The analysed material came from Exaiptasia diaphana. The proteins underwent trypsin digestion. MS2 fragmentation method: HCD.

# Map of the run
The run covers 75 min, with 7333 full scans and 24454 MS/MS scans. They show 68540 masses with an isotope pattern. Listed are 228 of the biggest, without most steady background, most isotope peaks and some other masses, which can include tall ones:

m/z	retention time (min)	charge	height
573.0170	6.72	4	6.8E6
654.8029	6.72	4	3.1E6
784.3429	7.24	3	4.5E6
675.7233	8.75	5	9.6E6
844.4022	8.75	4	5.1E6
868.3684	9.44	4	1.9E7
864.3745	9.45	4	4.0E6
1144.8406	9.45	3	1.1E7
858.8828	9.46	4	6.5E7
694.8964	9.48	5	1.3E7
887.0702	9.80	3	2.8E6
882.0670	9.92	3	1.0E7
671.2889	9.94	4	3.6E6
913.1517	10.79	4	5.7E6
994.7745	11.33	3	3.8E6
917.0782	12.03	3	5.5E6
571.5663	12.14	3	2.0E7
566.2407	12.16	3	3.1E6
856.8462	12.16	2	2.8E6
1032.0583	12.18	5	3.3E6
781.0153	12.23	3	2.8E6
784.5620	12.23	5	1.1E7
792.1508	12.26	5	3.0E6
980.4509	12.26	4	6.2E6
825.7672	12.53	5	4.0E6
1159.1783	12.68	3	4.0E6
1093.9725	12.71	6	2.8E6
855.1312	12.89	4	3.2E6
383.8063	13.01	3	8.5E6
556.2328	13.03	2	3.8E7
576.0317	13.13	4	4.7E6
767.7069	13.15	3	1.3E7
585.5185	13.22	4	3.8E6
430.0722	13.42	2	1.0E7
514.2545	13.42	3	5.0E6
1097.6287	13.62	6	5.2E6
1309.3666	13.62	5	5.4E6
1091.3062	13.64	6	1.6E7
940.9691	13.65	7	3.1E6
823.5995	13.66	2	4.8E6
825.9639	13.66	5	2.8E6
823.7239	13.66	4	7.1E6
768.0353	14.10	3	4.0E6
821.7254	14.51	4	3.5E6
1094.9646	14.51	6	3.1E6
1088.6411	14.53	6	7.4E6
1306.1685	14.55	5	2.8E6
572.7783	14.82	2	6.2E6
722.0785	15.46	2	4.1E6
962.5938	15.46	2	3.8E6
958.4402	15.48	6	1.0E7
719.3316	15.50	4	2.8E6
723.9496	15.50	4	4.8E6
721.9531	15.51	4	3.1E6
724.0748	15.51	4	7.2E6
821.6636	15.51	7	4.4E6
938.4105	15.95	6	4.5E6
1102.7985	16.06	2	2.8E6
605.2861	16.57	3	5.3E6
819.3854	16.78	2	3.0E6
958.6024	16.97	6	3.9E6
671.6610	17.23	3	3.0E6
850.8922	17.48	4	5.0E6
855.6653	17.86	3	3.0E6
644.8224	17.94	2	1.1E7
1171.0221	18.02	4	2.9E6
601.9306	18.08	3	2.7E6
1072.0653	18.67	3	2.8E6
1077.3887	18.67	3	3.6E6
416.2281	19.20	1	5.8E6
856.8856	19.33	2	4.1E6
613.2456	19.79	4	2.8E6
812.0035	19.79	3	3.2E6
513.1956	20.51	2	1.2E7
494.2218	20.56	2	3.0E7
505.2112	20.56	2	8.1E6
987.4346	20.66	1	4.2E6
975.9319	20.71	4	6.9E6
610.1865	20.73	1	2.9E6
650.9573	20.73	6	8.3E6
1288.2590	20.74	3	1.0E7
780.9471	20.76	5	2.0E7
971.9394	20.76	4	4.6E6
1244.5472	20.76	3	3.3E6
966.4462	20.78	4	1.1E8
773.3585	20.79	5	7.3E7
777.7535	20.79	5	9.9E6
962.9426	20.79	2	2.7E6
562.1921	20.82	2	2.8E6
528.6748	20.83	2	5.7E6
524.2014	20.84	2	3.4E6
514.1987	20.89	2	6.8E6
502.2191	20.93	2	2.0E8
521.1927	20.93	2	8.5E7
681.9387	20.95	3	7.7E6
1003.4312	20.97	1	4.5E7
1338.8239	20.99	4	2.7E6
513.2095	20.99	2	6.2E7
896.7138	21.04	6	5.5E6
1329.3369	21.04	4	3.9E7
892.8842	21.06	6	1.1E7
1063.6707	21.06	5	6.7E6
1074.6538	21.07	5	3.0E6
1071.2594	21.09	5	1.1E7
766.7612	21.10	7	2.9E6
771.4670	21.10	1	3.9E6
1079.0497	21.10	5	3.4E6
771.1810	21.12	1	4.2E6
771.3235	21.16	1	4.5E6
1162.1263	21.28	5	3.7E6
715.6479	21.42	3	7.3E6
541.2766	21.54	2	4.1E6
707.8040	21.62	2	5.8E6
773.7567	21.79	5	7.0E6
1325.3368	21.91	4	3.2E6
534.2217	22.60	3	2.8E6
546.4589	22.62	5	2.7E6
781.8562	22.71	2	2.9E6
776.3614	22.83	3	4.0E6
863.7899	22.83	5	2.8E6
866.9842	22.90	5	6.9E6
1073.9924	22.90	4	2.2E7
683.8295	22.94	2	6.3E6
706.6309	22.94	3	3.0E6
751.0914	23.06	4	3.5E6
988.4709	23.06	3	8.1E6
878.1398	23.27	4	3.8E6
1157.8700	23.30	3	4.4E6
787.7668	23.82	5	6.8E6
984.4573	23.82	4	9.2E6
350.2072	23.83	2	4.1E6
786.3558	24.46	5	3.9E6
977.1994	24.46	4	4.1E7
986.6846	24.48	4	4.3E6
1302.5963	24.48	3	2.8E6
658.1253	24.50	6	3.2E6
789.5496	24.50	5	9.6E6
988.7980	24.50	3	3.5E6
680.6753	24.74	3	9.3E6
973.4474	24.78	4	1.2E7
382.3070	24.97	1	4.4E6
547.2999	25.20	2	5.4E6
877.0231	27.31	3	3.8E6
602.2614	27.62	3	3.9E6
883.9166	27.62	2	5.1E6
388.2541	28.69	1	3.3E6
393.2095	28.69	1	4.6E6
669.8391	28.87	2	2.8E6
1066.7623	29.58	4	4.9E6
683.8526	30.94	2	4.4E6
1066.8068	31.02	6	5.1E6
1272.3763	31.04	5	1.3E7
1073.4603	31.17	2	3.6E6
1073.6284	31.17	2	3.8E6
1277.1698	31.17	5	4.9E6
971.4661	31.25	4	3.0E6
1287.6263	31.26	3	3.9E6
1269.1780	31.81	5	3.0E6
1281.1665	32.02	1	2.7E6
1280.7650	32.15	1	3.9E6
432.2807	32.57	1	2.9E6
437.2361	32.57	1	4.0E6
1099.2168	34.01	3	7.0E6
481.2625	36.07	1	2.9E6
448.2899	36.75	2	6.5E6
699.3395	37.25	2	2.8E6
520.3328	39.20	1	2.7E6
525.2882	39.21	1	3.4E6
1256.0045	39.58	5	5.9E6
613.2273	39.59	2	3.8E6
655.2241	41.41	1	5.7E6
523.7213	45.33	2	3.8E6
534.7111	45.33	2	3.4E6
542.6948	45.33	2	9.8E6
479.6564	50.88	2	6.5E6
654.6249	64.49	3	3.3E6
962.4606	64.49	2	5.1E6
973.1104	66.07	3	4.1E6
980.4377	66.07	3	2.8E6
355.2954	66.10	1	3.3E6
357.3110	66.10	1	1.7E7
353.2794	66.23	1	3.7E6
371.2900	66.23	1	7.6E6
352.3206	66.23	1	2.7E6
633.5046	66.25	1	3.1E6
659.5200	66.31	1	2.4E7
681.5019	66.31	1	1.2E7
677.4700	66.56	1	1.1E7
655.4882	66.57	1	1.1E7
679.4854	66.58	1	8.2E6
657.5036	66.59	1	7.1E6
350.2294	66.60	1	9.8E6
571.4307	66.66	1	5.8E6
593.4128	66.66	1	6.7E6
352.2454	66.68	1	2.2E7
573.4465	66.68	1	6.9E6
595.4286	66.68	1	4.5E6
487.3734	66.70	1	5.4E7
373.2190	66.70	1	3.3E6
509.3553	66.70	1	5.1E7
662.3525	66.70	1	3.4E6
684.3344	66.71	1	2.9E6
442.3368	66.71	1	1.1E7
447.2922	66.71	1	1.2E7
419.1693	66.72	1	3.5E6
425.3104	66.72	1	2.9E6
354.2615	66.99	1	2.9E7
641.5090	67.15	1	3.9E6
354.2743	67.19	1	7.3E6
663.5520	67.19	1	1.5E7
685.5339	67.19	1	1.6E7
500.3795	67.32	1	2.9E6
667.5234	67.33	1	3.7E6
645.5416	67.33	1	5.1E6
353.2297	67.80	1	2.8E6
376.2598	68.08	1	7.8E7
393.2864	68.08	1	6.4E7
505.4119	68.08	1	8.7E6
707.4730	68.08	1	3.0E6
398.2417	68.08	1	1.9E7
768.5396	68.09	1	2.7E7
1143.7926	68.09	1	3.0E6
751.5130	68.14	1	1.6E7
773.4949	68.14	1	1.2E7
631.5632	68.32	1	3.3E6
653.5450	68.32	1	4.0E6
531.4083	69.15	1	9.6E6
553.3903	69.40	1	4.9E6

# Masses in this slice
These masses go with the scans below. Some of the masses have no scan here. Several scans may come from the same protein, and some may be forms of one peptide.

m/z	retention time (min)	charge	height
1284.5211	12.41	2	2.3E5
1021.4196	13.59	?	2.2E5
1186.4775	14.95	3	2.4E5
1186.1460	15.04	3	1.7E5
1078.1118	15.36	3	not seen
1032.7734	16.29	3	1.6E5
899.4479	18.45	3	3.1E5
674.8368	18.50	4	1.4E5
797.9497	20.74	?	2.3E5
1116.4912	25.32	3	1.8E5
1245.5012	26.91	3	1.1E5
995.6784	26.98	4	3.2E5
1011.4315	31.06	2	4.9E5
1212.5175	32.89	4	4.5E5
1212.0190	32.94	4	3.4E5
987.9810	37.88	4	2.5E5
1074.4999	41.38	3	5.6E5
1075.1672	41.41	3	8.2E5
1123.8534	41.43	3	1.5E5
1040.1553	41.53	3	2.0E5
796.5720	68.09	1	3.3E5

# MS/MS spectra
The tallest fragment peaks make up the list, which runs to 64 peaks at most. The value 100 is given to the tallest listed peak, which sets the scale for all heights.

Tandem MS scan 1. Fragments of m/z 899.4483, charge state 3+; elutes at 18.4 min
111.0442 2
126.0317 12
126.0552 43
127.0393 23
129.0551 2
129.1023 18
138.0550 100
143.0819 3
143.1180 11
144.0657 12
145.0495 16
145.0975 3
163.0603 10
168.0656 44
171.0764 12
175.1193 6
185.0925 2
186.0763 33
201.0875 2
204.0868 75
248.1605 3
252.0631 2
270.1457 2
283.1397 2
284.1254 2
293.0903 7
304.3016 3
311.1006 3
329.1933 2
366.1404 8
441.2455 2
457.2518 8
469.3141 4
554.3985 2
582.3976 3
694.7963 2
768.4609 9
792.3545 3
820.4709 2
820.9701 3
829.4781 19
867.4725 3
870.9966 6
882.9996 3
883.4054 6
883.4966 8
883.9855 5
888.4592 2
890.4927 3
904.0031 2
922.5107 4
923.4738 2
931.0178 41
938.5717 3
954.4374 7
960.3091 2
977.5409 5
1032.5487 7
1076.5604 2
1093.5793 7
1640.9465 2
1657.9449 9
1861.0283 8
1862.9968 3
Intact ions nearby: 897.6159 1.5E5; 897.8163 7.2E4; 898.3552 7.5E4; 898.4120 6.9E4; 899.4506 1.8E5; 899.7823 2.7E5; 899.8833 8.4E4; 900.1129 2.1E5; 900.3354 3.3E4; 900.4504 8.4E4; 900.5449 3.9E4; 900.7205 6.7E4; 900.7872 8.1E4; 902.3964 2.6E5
Assignment: KVQLLADGITKNETK plus an N-glycan near 1038 Da; its composition is open
How sure: highly likely, 90%
Protein: WSC domain-containing protein (A0A913X4V1)
Fragment ions: 138.0550 [HexNAc fragment oxonium] | 204.0868 [HexNAc oxonium] | 168.0656 [HexNAc-2H2O oxonium] | 931.0178 [Y1++] | 186.0763 [HexNAc-H2O oxonium] | 829.4781 [Y0++] | 129.1023 [y1-H2O+] | 144.0657 [HexNAc fragment oxonium] | 768.4609 [b7+] | 1657.9449 [Y0+] | 366.1404 [HexHexNAc oxonium] | 1861.0283 [Y1+] | 1032.5487 [Y2++] | 469.3141 [b4+] | 938.5717 [b9+] | 582.3976 [b5+] | 890.4927 [y8+] | 248.1605 [y2+] | 554.3985 [a5+] | 1076.5604 [y10+]

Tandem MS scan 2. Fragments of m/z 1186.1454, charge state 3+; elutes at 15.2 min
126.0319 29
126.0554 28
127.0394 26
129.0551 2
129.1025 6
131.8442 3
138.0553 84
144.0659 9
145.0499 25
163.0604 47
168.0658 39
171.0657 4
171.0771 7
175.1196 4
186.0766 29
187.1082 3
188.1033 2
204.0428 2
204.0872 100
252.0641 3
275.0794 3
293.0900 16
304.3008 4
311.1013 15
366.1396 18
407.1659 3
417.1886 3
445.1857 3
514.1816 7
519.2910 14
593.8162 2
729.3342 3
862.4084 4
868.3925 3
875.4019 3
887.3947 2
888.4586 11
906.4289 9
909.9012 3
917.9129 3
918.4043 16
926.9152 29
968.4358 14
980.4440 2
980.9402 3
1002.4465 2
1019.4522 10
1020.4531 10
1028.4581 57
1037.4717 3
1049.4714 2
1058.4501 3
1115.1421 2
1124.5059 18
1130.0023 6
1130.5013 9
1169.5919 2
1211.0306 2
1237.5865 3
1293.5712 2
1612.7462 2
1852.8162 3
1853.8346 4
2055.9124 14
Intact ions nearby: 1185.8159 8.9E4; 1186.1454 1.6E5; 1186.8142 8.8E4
Assignment: YSGHGN(HexNAc2Hex8)LSMGNTDTGSVR selected as M+1
How sure: highly likely, 90%
Protein: JmjC domain-containing protein (A0A913XIE6)
Fragment ions: 204.0872 [HexNAc oxonium] | 138.0553 [HexNAc fragment oxonium] | 1028.4581 [Y1++] | 168.0658 [HexNAc-2H2O oxonium] | 186.0766 [HexNAc-H2O oxonium] | 926.9152 [Y0++] | 1124.5059 [y11+] | 366.1396 [HexHexNAc oxonium] | 2055.9124 [Y1+] | 519.2910 [y5+] | 1020.4531 [y10-NH3+] | 1019.4522 [y10-H2O+] | 1130.5013 [Y2++ 13C] | 144.0659 [HexNAc fragment oxonium] | 906.4289 [y9+] | 1130.0023 [Y2++] | 1853.8346 [Y0+ 13C] | 175.1196 [y1+] | 1852.8162 [Y0+] | 1037.4717 [y10+] | 417.1886 [a4+] | 1237.5865 [y12+] | 729.3342 [b7+] | 445.1857 [b4+] | 187.1082 [int SV] | 1211.0306 [Y3++]

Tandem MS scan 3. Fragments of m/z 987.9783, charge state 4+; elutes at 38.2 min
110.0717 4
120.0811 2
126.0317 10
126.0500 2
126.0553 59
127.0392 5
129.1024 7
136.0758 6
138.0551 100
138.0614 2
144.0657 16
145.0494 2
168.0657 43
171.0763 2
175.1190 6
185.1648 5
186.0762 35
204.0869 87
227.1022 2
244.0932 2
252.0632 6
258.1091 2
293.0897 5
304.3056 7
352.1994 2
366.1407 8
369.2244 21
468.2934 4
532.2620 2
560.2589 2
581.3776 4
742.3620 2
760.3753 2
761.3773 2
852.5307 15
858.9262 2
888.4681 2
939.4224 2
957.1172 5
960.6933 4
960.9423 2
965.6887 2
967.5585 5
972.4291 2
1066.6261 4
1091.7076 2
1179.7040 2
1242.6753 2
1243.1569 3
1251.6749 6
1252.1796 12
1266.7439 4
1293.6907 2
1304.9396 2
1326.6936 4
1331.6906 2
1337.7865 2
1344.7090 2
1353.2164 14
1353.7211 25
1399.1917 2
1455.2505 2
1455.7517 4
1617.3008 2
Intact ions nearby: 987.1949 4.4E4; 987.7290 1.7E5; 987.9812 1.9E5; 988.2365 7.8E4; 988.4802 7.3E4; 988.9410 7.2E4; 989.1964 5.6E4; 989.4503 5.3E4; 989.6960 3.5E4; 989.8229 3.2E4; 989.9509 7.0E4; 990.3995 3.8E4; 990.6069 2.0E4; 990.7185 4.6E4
Assignment: HGDHLTVKYNASLVDGTLLVPPR with an N-glycan of about 1445 Da, composition not settled, taking the precursor as the M+2 isotope peak
How sure: highly likely, 90%
Protein: peptidylprolyl isomerase (A0A913WZE8)
Fragment ions: 138.0551 [HexNAc fragment oxonium] | 204.0869 [HexNAc oxonium] | 168.0657 [HexNAc-2H2O oxonium] | 186.0762 [HexNAc-H2O oxonium] | 1353.7211 [Y1++ 13C] | 369.2244 [y3+] | 144.0657 [HexNAc fragment oxonium] | 852.5307 [y8+] | 1353.2164 [Y1++] | 1252.1796 [Y0++ 13C] | 366.1407 [HexHexNAc oxonium] | 175.1190 [y1+] | 1251.6749 [Y0++] | 136.0758 [imm(Y)] | 967.5585 [y9+] | 468.2934 [y4+] | 1066.6261 [y10+] | 581.3776 [y5+] | 1266.7439 [y12+] | 110.0717 [imm(H)] | 560.2589 [b5+] | 760.3753 [b7+] | 888.4681 [b8+] | 352.1994 [y3-NH3+] | 742.3620 [b7-H2O+] | 532.2620 [a5+] | 1337.7865 [y13+] | 1179.7040 [y11+]

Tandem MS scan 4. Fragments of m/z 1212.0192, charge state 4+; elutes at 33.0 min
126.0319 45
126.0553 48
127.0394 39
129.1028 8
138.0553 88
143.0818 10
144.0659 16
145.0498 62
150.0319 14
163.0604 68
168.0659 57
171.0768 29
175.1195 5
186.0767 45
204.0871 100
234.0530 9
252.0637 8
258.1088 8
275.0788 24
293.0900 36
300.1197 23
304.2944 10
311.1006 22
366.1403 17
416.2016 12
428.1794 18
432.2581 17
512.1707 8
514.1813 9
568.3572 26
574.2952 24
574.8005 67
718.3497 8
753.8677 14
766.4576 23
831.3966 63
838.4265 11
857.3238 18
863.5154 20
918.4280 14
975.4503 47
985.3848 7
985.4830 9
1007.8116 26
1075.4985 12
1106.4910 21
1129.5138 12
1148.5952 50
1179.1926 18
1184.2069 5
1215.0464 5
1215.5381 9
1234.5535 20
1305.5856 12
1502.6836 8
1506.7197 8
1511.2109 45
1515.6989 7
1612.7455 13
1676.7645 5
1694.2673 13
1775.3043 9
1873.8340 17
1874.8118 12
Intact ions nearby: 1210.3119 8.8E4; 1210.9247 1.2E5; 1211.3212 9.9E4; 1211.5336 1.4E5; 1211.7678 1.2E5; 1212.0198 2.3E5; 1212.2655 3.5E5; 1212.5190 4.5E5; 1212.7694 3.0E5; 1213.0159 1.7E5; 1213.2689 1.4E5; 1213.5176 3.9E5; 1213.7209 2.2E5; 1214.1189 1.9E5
Assignment: no reliable match

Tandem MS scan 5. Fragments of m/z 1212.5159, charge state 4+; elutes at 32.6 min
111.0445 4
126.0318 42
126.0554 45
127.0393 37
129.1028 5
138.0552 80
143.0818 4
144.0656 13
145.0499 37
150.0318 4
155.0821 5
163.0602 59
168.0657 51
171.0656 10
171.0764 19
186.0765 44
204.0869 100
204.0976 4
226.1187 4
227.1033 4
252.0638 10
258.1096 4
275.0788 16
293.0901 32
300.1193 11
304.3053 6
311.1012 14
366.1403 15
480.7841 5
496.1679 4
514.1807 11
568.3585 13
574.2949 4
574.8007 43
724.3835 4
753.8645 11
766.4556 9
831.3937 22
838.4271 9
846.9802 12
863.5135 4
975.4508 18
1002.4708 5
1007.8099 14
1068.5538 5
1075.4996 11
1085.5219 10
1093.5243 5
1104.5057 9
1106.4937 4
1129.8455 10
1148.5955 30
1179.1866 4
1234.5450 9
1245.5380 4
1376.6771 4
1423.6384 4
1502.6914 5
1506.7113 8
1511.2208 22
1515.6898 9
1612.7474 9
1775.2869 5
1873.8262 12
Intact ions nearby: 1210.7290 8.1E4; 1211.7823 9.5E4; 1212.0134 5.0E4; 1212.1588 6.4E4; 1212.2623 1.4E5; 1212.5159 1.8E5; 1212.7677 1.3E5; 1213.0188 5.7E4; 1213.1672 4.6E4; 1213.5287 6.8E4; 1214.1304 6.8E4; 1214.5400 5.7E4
Assignment: not identified

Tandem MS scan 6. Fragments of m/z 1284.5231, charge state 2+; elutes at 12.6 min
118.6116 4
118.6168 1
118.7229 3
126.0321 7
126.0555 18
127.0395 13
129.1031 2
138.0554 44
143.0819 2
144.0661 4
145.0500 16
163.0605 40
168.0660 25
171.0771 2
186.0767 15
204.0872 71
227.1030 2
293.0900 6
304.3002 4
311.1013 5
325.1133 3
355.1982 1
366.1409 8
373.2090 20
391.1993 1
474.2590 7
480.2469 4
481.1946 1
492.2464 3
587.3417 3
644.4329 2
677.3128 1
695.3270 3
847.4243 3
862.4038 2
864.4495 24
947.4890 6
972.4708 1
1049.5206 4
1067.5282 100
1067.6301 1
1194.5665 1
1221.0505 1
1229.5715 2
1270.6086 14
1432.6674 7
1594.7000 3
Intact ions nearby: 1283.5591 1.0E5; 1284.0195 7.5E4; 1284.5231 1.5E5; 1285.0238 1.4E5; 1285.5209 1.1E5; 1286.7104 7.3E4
Assignment: YN(HexNAc2Hex8)ITPEK selected as M+1
How sure: highly likely, 90%
Protein: Glucuronosyltransferase (A0A913XFZ6)
Fragment ions: 1067.5282 [Y1+] | 204.0872 [HexNAc oxonium] | 138.0554 [HexNAc fragment oxonium] | 168.0660 [HexNAc-2H2O oxonium] | 864.4495 [Y0+] | 373.2090 [y3+] | 186.0767 [HexNAc-H2O oxonium] | 1270.6086 [Y2+] | 366.1409 [HexHexNAc oxonium] | 1432.6674 [Y3+] | 474.2590 [y4+] | 144.0661 [HexNAc fragment oxonium] | 492.2464 [b4+] | 587.3417 [y5+] | 227.1030 [int PE] | 129.1031 [y1-H2O+] | 391.1993 [b3+] | 355.1982 [y3-H2O+]

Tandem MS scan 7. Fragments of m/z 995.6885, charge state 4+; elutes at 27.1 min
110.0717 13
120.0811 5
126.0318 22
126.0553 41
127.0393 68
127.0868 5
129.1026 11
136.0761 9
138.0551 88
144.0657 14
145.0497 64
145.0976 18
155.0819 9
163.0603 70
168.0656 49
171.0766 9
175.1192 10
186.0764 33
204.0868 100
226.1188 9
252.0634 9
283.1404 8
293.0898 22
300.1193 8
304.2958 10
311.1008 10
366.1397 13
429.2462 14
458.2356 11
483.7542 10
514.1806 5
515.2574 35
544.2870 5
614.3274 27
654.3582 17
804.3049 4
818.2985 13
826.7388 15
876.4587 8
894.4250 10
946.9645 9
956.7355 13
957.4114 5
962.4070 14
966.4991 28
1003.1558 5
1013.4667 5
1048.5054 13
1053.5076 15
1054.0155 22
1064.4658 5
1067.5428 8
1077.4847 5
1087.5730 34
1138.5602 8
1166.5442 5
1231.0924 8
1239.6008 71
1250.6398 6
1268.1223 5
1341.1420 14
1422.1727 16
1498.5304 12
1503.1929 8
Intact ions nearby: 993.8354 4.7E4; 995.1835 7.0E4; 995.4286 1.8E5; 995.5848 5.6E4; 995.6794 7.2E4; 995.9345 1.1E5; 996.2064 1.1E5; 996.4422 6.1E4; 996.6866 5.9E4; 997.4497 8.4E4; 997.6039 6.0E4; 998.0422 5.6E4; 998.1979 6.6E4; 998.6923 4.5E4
Assignment: RGDN(HexNAc6Hex3)MTSVISFTPHEQVSAAK
How sure: highly likely, 90%
Protein: MD-2-related lipid-recognition domain-containing protein (A0A913XPE1)
Fragment ions: 204.0868 [HexNAc oxonium] | 138.0551 [HexNAc fragment oxonium] | 1239.6008 [Y1++] | 168.0656 [HexNAc-2H2O oxonium] | 186.0764 [HexNAc-H2O oxonium] | 966.4991 [y9+] | 145.0976 [y3++] | 1422.1727 [Y3++] | 826.7388 [Y1+++] | 1341.1420 [Y2++] | 144.0657 [HexNAc fragment oxonium] | 366.1397 [HexHexNAc oxonium] | 110.0717 [imm(H)] | 129.1026 [y1-H2O+] | 894.4250 [Y2+++] | 483.7542 [y9++] | 1503.1929 [Y4++] | 1067.5428 [y10+] | 120.0811 [imm(F)]

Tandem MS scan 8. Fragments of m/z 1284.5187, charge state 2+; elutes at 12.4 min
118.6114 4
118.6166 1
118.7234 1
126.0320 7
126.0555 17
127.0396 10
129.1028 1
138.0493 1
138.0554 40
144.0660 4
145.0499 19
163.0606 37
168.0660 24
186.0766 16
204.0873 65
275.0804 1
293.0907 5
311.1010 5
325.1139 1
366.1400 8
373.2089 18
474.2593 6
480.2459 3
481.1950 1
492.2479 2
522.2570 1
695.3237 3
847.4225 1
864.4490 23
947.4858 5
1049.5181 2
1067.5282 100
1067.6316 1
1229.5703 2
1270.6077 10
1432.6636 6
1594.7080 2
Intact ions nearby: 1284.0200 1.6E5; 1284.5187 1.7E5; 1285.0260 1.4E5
Assignment: YN(HexNAc2Hex8)ITPEK selected as M+1
How sure: highly likely, 90%
Protein: Glucuronosyltransferase (A0A913XFZ6)
Fragment ions: 1067.5282 [Y1+] | 204.0873 [HexNAc oxonium] | 138.0554 [HexNAc fragment oxonium] | 168.0660 [HexNAc-2H2O oxonium] | 864.4490 [Y0+] | 373.2089 [y3+] | 186.0766 [HexNAc-H2O oxonium] | 1270.6077 [Y2+] | 366.1400 [HexHexNAc oxonium] | 1432.6636 [Y3+] | 474.2593 [y4+] | 144.0660 [HexNAc fragment oxonium] | 1594.7080 [Y4+] | 492.2479 [b4+] | 129.1028 [y1-H2O+]

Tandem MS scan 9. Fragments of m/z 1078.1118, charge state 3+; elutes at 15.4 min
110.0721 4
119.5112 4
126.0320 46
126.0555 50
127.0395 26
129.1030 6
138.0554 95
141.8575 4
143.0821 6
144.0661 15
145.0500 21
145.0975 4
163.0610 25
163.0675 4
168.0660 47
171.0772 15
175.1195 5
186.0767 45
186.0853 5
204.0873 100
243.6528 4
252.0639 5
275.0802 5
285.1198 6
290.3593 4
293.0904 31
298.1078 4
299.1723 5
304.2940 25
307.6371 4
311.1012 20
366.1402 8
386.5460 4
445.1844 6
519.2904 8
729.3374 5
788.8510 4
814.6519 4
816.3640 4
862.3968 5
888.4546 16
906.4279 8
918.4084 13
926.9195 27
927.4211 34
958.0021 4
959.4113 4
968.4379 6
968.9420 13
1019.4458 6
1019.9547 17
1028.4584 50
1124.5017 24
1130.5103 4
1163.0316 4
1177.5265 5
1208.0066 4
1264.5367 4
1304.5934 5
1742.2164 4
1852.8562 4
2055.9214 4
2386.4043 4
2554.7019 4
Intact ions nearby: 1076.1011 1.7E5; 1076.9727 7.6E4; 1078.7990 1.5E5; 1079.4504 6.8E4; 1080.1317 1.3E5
Assignment: YSGHGN(HexNAc2Hex6)LSMGNTDTGSVR selected as M+1
How sure: highly likely, 90%
Protein: JmjC domain-containing protein (A0A913XIE6)
Fragment ions: 204.0873 [HexNAc oxonium] | 138.0554 [HexNAc fragment oxonium] | 1028.4584 [Y1++] | 168.0660 [HexNAc-2H2O oxonium] | 186.0767 [HexNAc-H2O oxonium] | 927.4211 [Y0++ 13C] | 926.9195 [Y0++] | 1124.5017 [y11+] | 144.0661 [HexNAc fragment oxonium] | 906.4279 [y9+] | 366.1402 [HexHexNAc oxonium] | 519.2904 [y5+] | 445.1844 [b4+] | 729.3374 [b7+] | 175.1195 [y1+] | 2055.9214 [Y1+] | 110.0721 [imm(H)] | 816.3640 [b8+]

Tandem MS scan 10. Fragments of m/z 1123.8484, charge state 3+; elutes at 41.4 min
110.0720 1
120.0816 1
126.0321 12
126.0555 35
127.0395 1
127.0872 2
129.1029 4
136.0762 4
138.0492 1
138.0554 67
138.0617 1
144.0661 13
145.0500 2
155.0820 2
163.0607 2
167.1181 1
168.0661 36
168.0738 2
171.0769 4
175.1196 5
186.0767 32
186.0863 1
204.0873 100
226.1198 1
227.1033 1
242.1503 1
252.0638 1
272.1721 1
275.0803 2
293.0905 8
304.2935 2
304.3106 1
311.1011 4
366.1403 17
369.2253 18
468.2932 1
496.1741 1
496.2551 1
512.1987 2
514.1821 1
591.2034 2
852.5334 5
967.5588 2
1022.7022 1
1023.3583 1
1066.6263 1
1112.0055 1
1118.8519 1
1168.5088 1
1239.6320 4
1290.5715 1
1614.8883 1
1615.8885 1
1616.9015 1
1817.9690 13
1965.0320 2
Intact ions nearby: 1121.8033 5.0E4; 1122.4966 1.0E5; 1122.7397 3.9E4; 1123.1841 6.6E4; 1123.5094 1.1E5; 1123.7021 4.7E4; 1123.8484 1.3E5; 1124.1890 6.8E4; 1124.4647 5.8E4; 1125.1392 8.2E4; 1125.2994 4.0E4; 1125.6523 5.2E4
Assignment: YNASLVDGTLLVPPR with an N-glycan of about 1753 Da, composition not settled, taking the precursor as the M+2 isotope peak
How sure: highly likely, 90%
Protein: peptidylprolyl isomerase (A0A913WZE8)
Fragment ions: 204.0873 [HexNAc oxonium] | 138.0554 [HexNAc fragment oxonium] | 168.0661 [HexNAc-2H2O oxonium] | 186.0767 [HexNAc-H2O oxonium] | 369.2253 [y3+] | 366.1403 [HexHexNAc oxonium] | 1817.9690 [Y1+] | 144.0661 [HexNAc fragment oxonium] | 852.5334 [y8+] | 175.1196 [y1+] | 136.0762 [imm(Y)] | 967.5588 [y9+] | 512.1987 [HexHexNAcFuc oxonium] | 1616.9015 [Y0+ 13C2] | 1615.8885 [Y0+ 13C] | 468.2932 [y4+] | 272.1721 [y2+] | 186.0863 [int NA] | 1066.6263 [y10+] | 1614.8883 [Y0+]

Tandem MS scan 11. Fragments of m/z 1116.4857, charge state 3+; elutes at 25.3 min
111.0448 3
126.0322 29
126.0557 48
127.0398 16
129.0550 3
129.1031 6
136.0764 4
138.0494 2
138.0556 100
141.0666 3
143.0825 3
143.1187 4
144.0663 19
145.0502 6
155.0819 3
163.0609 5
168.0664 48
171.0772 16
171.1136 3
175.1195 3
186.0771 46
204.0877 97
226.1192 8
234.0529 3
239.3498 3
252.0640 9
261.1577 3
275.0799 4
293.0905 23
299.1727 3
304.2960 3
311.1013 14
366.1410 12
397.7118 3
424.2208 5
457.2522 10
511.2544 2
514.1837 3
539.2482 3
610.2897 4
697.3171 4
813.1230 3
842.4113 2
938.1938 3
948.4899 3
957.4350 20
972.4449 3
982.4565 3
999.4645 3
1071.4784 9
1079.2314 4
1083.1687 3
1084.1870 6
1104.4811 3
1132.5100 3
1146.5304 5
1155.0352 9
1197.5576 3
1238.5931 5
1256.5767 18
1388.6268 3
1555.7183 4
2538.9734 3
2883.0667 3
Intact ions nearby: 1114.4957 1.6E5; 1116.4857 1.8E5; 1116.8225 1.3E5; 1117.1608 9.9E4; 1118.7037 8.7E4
Assignment: ITNQTHTDDLVNPYSADYNK carrying about 1038 Da of N-glycan of unsettled composition
How sure: highly likely, 90%
Protein: SEA domain-containing protein (A0A913YQL1)
Fragment ions: 138.0556 [HexNAc fragment oxonium] | 204.0877 [HexNAc oxonium] | 168.0664 [HexNAc-2H2O oxonium] | 186.0771 [HexNAc-H2O oxonium] | 957.4350 [y8+] | 144.0663 [HexNAc fragment oxonium] | 1256.5767 [Y1++] | 366.1410 [HexHexNAc oxonium] | 1071.4784 [y9+] | 1155.0352 [Y0++] | 129.1031 [y1-H2O+] | 424.2208 [y3+] | 610.2897 [y5+] | 697.3171 [y6+] | 136.0764 [imm(Y)] | 539.2482 [y4+] | 261.1577 [y2+]

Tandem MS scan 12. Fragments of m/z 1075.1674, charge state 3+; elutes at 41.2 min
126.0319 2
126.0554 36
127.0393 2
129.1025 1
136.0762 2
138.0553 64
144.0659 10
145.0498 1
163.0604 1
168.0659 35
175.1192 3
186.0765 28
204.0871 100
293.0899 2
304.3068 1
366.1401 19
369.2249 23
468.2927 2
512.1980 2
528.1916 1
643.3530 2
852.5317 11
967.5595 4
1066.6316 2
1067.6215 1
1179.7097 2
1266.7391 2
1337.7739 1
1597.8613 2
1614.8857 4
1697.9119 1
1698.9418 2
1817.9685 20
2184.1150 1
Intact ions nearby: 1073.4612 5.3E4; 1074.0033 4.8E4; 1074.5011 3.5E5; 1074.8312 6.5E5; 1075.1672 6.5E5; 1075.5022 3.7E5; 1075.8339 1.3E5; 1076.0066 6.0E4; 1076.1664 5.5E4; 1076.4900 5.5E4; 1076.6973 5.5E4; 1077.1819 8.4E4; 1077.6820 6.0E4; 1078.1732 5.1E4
Assignment: YN(HexNAc4Hex4Fuc1)ASLVDGTLLVPPR selected as M+2
How sure: highly likely, 90%
Protein: peptidylprolyl isomerase (A0A913WZE8)
Fragment ions: 204.0871 [HexNAc oxonium] | 138.0553 [HexNAc fragment oxonium] | 168.0659 [HexNAc-2H2O oxonium] | 186.0765 [HexNAc-H2O oxonium] | 369.2249 [y3+] | 1817.9685 [Y1+] | 366.1401 [HexHexNAc oxonium] | 852.5317 [y8+] | 144.0659 [HexNAc fragment oxonium] | 967.5595 [y9+] | 1614.8857 [Y0+] | 175.1192 [y1+] | 1066.6316 [y10+] | 512.1980 [HexHexNAcFuc oxonium] | 468.2927 [y4+] | 136.0762 [imm(Y)] | 1179.7097 [y11+] | 1266.7391 [y12+] | 528.1916 [Hex2HexNAc oxonium] | 1337.7739 [y13+]

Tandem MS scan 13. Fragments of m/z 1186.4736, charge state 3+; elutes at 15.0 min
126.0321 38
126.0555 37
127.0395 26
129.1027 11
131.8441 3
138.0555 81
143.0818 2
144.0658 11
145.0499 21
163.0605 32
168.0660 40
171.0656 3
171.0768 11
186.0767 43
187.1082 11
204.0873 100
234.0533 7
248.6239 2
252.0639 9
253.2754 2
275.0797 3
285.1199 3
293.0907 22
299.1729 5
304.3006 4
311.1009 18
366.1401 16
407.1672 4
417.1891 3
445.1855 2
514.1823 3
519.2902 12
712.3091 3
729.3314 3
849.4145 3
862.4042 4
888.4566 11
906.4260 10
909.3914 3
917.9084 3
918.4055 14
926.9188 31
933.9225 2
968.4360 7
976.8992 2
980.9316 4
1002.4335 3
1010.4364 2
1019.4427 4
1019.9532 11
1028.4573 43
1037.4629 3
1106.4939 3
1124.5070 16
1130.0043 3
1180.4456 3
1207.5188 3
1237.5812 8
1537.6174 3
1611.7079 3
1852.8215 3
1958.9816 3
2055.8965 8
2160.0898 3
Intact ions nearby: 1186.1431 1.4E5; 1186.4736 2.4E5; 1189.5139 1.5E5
Assignment: YSGHGN(HexNAc2Hex8)LSMGNTDTGSVR selected as M+2
How sure: highly likely, 90%
Protein: JmjC domain-containing protein (A0A913XIE6)
Fragment ions: 204.0873 [HexNAc oxonium] | 138.0555 [HexNAc fragment oxonium] | 186.0767 [HexNAc-H2O oxonium] | 1028.4573 [Y1++] | 168.0660 [HexNAc-2H2O oxonium] | 926.9188 [Y0++] | 366.1401 [HexHexNAc oxonium] | 1124.5070 [y11+] | 519.2902 [y5+] | 144.0658 [HexNAc fragment oxonium] | 187.1082 [int SV] | 906.4260 [y9+] | 1237.5812 [y12+] | 2055.8965 [Y1+] | 1019.4427 [y10-H2O+] | 729.3314 [b7+] | 849.4145 [y8+] | 1130.0043 [Y2++] | 1852.8215 [Y0+] | 417.1891 [a4+] | 1037.4629 [y10+] | 1106.4939 [y11-H2O+] | 712.3091 [b7-NH3+] | 445.1855 [b4+]

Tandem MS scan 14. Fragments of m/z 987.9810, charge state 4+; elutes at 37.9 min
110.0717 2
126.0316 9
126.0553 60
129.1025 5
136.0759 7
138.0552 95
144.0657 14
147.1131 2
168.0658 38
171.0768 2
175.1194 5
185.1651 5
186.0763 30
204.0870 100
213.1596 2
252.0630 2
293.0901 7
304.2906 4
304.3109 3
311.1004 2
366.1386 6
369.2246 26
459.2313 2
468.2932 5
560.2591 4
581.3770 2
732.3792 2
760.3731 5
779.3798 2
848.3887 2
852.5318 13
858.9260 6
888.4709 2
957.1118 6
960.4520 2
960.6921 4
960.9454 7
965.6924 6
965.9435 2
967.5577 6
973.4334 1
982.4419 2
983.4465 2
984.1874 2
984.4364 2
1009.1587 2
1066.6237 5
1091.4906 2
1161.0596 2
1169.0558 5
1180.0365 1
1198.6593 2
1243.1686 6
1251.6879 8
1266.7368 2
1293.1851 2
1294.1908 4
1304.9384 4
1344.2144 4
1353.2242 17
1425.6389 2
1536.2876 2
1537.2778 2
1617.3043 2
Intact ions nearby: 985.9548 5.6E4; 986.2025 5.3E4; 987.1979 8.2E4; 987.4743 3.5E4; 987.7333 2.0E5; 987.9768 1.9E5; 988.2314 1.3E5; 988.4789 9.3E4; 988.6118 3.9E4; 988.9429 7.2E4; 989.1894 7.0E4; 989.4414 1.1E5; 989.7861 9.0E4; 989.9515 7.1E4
Assignment: HGDHLTVKYNASLVDGTLLVPPR carrying about 1445 Da of N-glycan of unsettled composition, taking the precursor as the M+2 isotope peak
How sure: highly likely, 90%
Protein: peptidylprolyl isomerase (A0A913WZE8)
Fragment ions: 204.0870 [HexNAc oxonium] | 138.0552 [HexNAc fragment oxonium] | 168.0658 [HexNAc-2H2O oxonium] | 186.0763 [HexNAc-H2O oxonium] | 369.2246 [y3+] | 1353.2242 [Y1++] | 144.0657 [HexNAc fragment oxonium] | 852.5318 [y8+] | 1251.6879 [Y0++] | 136.0759 [imm(Y)] | 967.5577 [y9+] | 366.1386 [HexHexNAc oxonium] | 468.2932 [y4+] | 175.1194 [y1+] | 1066.6237 [y10+] | 185.1651 [int LV-CO] | 760.3731 [b7+] | 560.2591 [b5+] | 110.0717 [imm(H)] | 581.3770 [y5+] | 888.4709 [b8+] | 213.1596 [int LV] | 1266.7368 [y12+] | 732.3792 [a7+]

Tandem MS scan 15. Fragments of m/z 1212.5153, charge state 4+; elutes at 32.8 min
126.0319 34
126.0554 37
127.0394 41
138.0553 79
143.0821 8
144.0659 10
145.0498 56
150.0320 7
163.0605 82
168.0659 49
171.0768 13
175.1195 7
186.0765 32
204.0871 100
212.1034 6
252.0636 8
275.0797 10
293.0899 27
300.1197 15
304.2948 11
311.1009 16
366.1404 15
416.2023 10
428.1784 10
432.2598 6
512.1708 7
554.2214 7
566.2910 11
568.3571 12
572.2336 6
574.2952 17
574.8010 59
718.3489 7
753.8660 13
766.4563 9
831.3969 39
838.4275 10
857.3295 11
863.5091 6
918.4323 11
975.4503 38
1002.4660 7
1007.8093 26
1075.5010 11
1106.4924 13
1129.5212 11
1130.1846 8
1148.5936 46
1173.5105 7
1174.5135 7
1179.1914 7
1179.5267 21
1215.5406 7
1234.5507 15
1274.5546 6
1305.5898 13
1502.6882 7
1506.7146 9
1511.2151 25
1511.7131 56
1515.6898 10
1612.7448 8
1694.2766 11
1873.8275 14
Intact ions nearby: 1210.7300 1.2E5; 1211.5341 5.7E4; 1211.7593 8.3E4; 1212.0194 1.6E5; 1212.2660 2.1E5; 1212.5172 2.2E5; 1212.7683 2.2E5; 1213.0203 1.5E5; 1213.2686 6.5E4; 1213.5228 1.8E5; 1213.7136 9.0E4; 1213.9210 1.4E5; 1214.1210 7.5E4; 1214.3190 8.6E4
Assignment: no reliable match

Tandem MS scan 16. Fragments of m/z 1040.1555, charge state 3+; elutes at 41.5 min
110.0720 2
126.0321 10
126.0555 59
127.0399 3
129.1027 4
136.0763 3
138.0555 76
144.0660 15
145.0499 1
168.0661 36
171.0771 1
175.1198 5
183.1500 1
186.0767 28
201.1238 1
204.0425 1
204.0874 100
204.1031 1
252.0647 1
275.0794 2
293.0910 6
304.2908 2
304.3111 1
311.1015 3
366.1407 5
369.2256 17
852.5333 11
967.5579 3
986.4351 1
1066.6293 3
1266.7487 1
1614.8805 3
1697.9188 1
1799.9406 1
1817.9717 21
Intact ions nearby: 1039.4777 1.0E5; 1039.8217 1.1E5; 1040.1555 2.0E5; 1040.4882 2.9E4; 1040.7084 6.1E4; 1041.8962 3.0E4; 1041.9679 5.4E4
Assignment: YN(HexNAc5Hex3)ASLVDGTLLVPPR selected as M+2
How sure: highly likely, 90%
Protein: peptidylprolyl isomerase (A0A913WZE8)
Fragment ions: 204.0874 [HexNAc oxonium] | 138.0555 [HexNAc fragment oxonium] | 168.0661 [HexNAc-2H2O oxonium] | 186.0767 [HexNAc-H2O oxonium] | 1817.9717 [Y1+] | 369.2256 [y3+] | 144.0660 [HexNAc fragment oxonium] | 852.5333 [y8+] | 366.1407 [HexHexNAc oxonium] | 175.1198 [y1+] | 967.5579 [y9+] | 1066.6293 [y10+] | 136.0763 [imm(Y)] | 1614.8805 [Y0+] | 1266.7487 [y12+] | 201.1238 [int SL]

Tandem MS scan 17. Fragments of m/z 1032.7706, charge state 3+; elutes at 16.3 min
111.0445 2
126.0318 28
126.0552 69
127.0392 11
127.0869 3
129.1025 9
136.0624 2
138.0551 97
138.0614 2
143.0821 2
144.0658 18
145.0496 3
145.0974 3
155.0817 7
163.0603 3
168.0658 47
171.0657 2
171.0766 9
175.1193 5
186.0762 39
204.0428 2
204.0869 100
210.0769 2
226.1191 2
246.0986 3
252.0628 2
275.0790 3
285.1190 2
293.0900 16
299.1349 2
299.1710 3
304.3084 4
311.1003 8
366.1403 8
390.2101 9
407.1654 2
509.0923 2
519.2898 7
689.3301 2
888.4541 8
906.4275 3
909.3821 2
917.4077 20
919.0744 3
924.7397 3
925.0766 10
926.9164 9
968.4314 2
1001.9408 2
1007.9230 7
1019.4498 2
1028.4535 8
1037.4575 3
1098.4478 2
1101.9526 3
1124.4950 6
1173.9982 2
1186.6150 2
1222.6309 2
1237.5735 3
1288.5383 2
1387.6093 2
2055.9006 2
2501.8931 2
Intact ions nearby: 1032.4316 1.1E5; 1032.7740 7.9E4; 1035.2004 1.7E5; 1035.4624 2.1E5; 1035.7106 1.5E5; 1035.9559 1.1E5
Assignment: YSGHGNLSMGNTDTGSVR, glycosylated (about 1241 Da of glycan, composition uncertain), taking the precursor as the M+2 isotope peak
How sure: highly likely, 90%
Protein: JmjC domain-containing protein (A0A913XIE6)
Fragment ions: 204.0869 [HexNAc oxonium] | 138.0551 [HexNAc fragment oxonium] | 168.0658 [HexNAc-2H2O oxonium] | 186.0762 [HexNAc-H2O oxonium] | 144.0658 [HexNAc fragment oxonium] | 926.9164 [Y0++] | 366.1403 [HexHexNAc oxonium] | 1028.4535 [Y1++] | 519.2898 [y5+] | 1124.4950 [y11+] | 175.1193 [y1+] | 906.4275 [y9+] | 1037.4575 [y10+] | 1237.5735 [y12+] | 2055.9006 [Y1+] | 1019.4498 [y10-H2O+]

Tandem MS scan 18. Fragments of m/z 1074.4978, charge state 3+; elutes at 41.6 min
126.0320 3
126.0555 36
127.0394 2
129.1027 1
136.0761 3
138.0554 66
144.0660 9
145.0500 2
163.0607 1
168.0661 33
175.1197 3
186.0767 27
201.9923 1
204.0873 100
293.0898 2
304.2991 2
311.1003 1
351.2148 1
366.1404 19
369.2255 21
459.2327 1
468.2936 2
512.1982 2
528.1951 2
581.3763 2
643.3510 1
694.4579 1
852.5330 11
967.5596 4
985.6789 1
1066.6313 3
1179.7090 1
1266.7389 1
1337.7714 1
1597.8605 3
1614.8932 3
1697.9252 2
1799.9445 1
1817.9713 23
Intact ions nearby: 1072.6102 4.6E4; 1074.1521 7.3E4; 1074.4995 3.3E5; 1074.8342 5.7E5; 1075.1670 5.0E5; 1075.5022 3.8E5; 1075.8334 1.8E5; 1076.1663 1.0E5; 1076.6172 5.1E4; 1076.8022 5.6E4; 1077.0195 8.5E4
Assignment: YN(HexNAc4Hex4Fuc1)ASLVDGTLLVPPR
How sure: highly likely, 90%
Protein: peptidylprolyl isomerase (A0A913WZE8)
Fragment ions: 204.0873 [HexNAc oxonium] | 138.0554 [HexNAc fragment oxonium] | 168.0661 [HexNAc-2H2O oxonium] | 186.0767 [HexNAc-H2O oxonium] | 1817.9713 [Y1+] | 369.2255 [y3+] | 366.1404 [HexHexNAc oxonium] | 852.5330 [y8+] | 144.0660 [HexNAc fragment oxonium] | 967.5596 [y9+] | 1614.8932 [Y0+] | 1066.6313 [y10+] | 175.1197 [y1+] | 136.0761 [imm(Y)] | 512.1982 [HexHexNAcFuc oxonium] | 468.2936 [y4+] | 581.3763 [y5+] | 528.1951 [Hex2HexNAc oxonium] | 1266.7389 [y12+] | 1337.7714 [y13+] | 694.4579 [y6+] | 351.2148 [y3-H2O+] | 1179.7090 [y11+]

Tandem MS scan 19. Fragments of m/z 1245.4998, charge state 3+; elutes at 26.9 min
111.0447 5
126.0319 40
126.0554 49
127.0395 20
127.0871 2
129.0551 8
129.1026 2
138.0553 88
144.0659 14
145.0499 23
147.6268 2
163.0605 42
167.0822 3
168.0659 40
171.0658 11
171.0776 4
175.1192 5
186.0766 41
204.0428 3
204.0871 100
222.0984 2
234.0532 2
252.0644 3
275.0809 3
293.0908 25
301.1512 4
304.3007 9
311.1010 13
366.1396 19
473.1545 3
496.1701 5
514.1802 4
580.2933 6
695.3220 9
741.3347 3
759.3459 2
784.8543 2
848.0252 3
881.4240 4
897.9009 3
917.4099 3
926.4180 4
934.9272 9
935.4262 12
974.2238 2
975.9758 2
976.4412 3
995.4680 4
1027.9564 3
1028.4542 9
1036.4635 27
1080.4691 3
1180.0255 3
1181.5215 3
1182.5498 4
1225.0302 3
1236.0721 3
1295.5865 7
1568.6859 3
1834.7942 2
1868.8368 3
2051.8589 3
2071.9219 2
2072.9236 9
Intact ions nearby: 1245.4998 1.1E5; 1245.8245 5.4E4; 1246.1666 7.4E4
Assignment: SN(HexNAc2Hex9)VSWNWNSVDNGPHR selected as M+1
How sure: highly likely, 90%
Protein: alpha-L-fucosidase (A0A913Y3Q9)
Fragment ions: 204.0871 [HexNAc oxonium] | 138.0553 [HexNAc fragment oxonium] | 186.0766 [HexNAc-H2O oxonium] | 168.0659 [HexNAc-2H2O oxonium] | 1036.4635 [Y1++] | 366.1396 [HexHexNAc oxonium] | 144.0659 [HexNAc fragment oxonium] | 935.4262 [Y0++ 13C] | 2072.9236 [Y1+ 13C] | 695.3220 [y6+] | 934.9272 [Y0++] | 1295.5865 [y11+] | 580.2933 [y5+] | 175.1192 [y1+] | 995.4680 [y9+] | 881.4240 [y8+] | 301.1512 [b3+] | 1568.6859 [y13+] | 1868.8368 [Y0+] | 741.3347 [y12++] | 2071.9219 [Y1+] | 784.8543 [y13++]

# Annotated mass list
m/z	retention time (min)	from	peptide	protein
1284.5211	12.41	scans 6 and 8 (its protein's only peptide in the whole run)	YN(HexNAc2Hex8)ITPEK selected as M+1	Glucuronosyltransferase (A0A913XFZ6) (rests on one peptide)
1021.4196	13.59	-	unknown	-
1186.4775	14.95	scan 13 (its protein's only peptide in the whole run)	YSGHGN(HexNAc2Hex8)LSMGNTDTGSVR selected as M+2	JmjC domain-containing protein (A0A913XIE6) (rests on one peptide)
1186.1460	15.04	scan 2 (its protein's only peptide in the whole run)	YSGHGN(HexNAc2Hex8)LSMGNTDTGSVR selected as M+1	JmjC domain-containing protein (A0A913XIE6) (rests on one peptide)
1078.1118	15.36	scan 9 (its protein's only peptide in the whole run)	YSGHGN(HexNAc2Hex6)LSMGNTDTGSVR selected as M+1	JmjC domain-containing protein (A0A913XIE6) (rests on one peptide)
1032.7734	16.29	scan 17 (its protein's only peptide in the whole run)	YSGHGNLSMGNTDTGSVR with an N-glycan of about 1241 Da, composition not settled, taking the precursor as the M+2 isotope peak	JmjC domain-containing protein (A0A913XIE6) (rests on one peptide)
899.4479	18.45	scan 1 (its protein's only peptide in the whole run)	KVQLLADGITKNETK plus an N-glycan near 1038 Da; its composition is open	WSC domain-containing protein (A0A913X4V1) (rests on one peptide)
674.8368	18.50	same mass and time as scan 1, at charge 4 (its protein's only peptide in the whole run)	KVQLLADGITKNETK, glycosylated (about 1038 Da of glycan, composition uncertain)	WSC domain-containing protein (A0A913X4V1) (rests on one peptide)
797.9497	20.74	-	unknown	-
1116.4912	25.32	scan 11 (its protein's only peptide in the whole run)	ITNQTHTDDLVNPYSADYNK with an N-glycan of about 1038 Da, composition not settled	SEA domain-containing protein (A0A913YQL1) (rests on one peptide)
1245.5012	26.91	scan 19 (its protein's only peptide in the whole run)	SN(HexNAc2Hex9)VSWNWNSVDNGPHR selected as M+1	alpha-L-fucosidase (A0A913Y3Q9) (rests on one peptide)
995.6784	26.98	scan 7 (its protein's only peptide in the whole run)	RGDN(HexNAc6Hex3)MTSVISFTPHEQVSAAK	MD-2-related lipid-recognition domain-containing protein (A0A913XPE1) (rests on one peptide)
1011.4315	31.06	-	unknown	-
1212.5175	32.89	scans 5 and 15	unknown	-
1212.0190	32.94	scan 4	unknown	-
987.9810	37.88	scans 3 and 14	HGDHLTVKYNASLVDGTLLVPPR with an N-glycan of about 1445 Da, composition not settled, taking the precursor as the M+2 isotope peak	peptidylprolyl isomerase (A0A913WZE8)
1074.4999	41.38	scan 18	YN(HexNAc4Hex4Fuc1)ASLVDGTLLVPPR	peptidylprolyl isomerase (A0A913WZE8)
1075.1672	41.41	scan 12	YN(HexNAc4Hex4Fuc1)ASLVDGTLLVPPR selected as M+2	peptidylprolyl isomerase (A0A913WZE8)
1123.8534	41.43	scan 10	YNASLVDGTLLVPPR plus an N-glycan near 1753 Da; its composition is open, taking the precursor as the M+2 isotope peak	peptidylprolyl isomerase (A0A913WZE8)
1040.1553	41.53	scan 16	YN(HexNAc5Hex3)ASLVDGTLLVPPR selected as M+2	peptidylprolyl isomerase (A0A913WZE8)
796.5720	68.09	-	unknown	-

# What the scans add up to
- Scans 3, 10, 12, 14, 16 and 18: 2 peptides of peptidylprolyl isomerase (A0A913WZE8). These scans cover residues 48-70 of its 208 residues.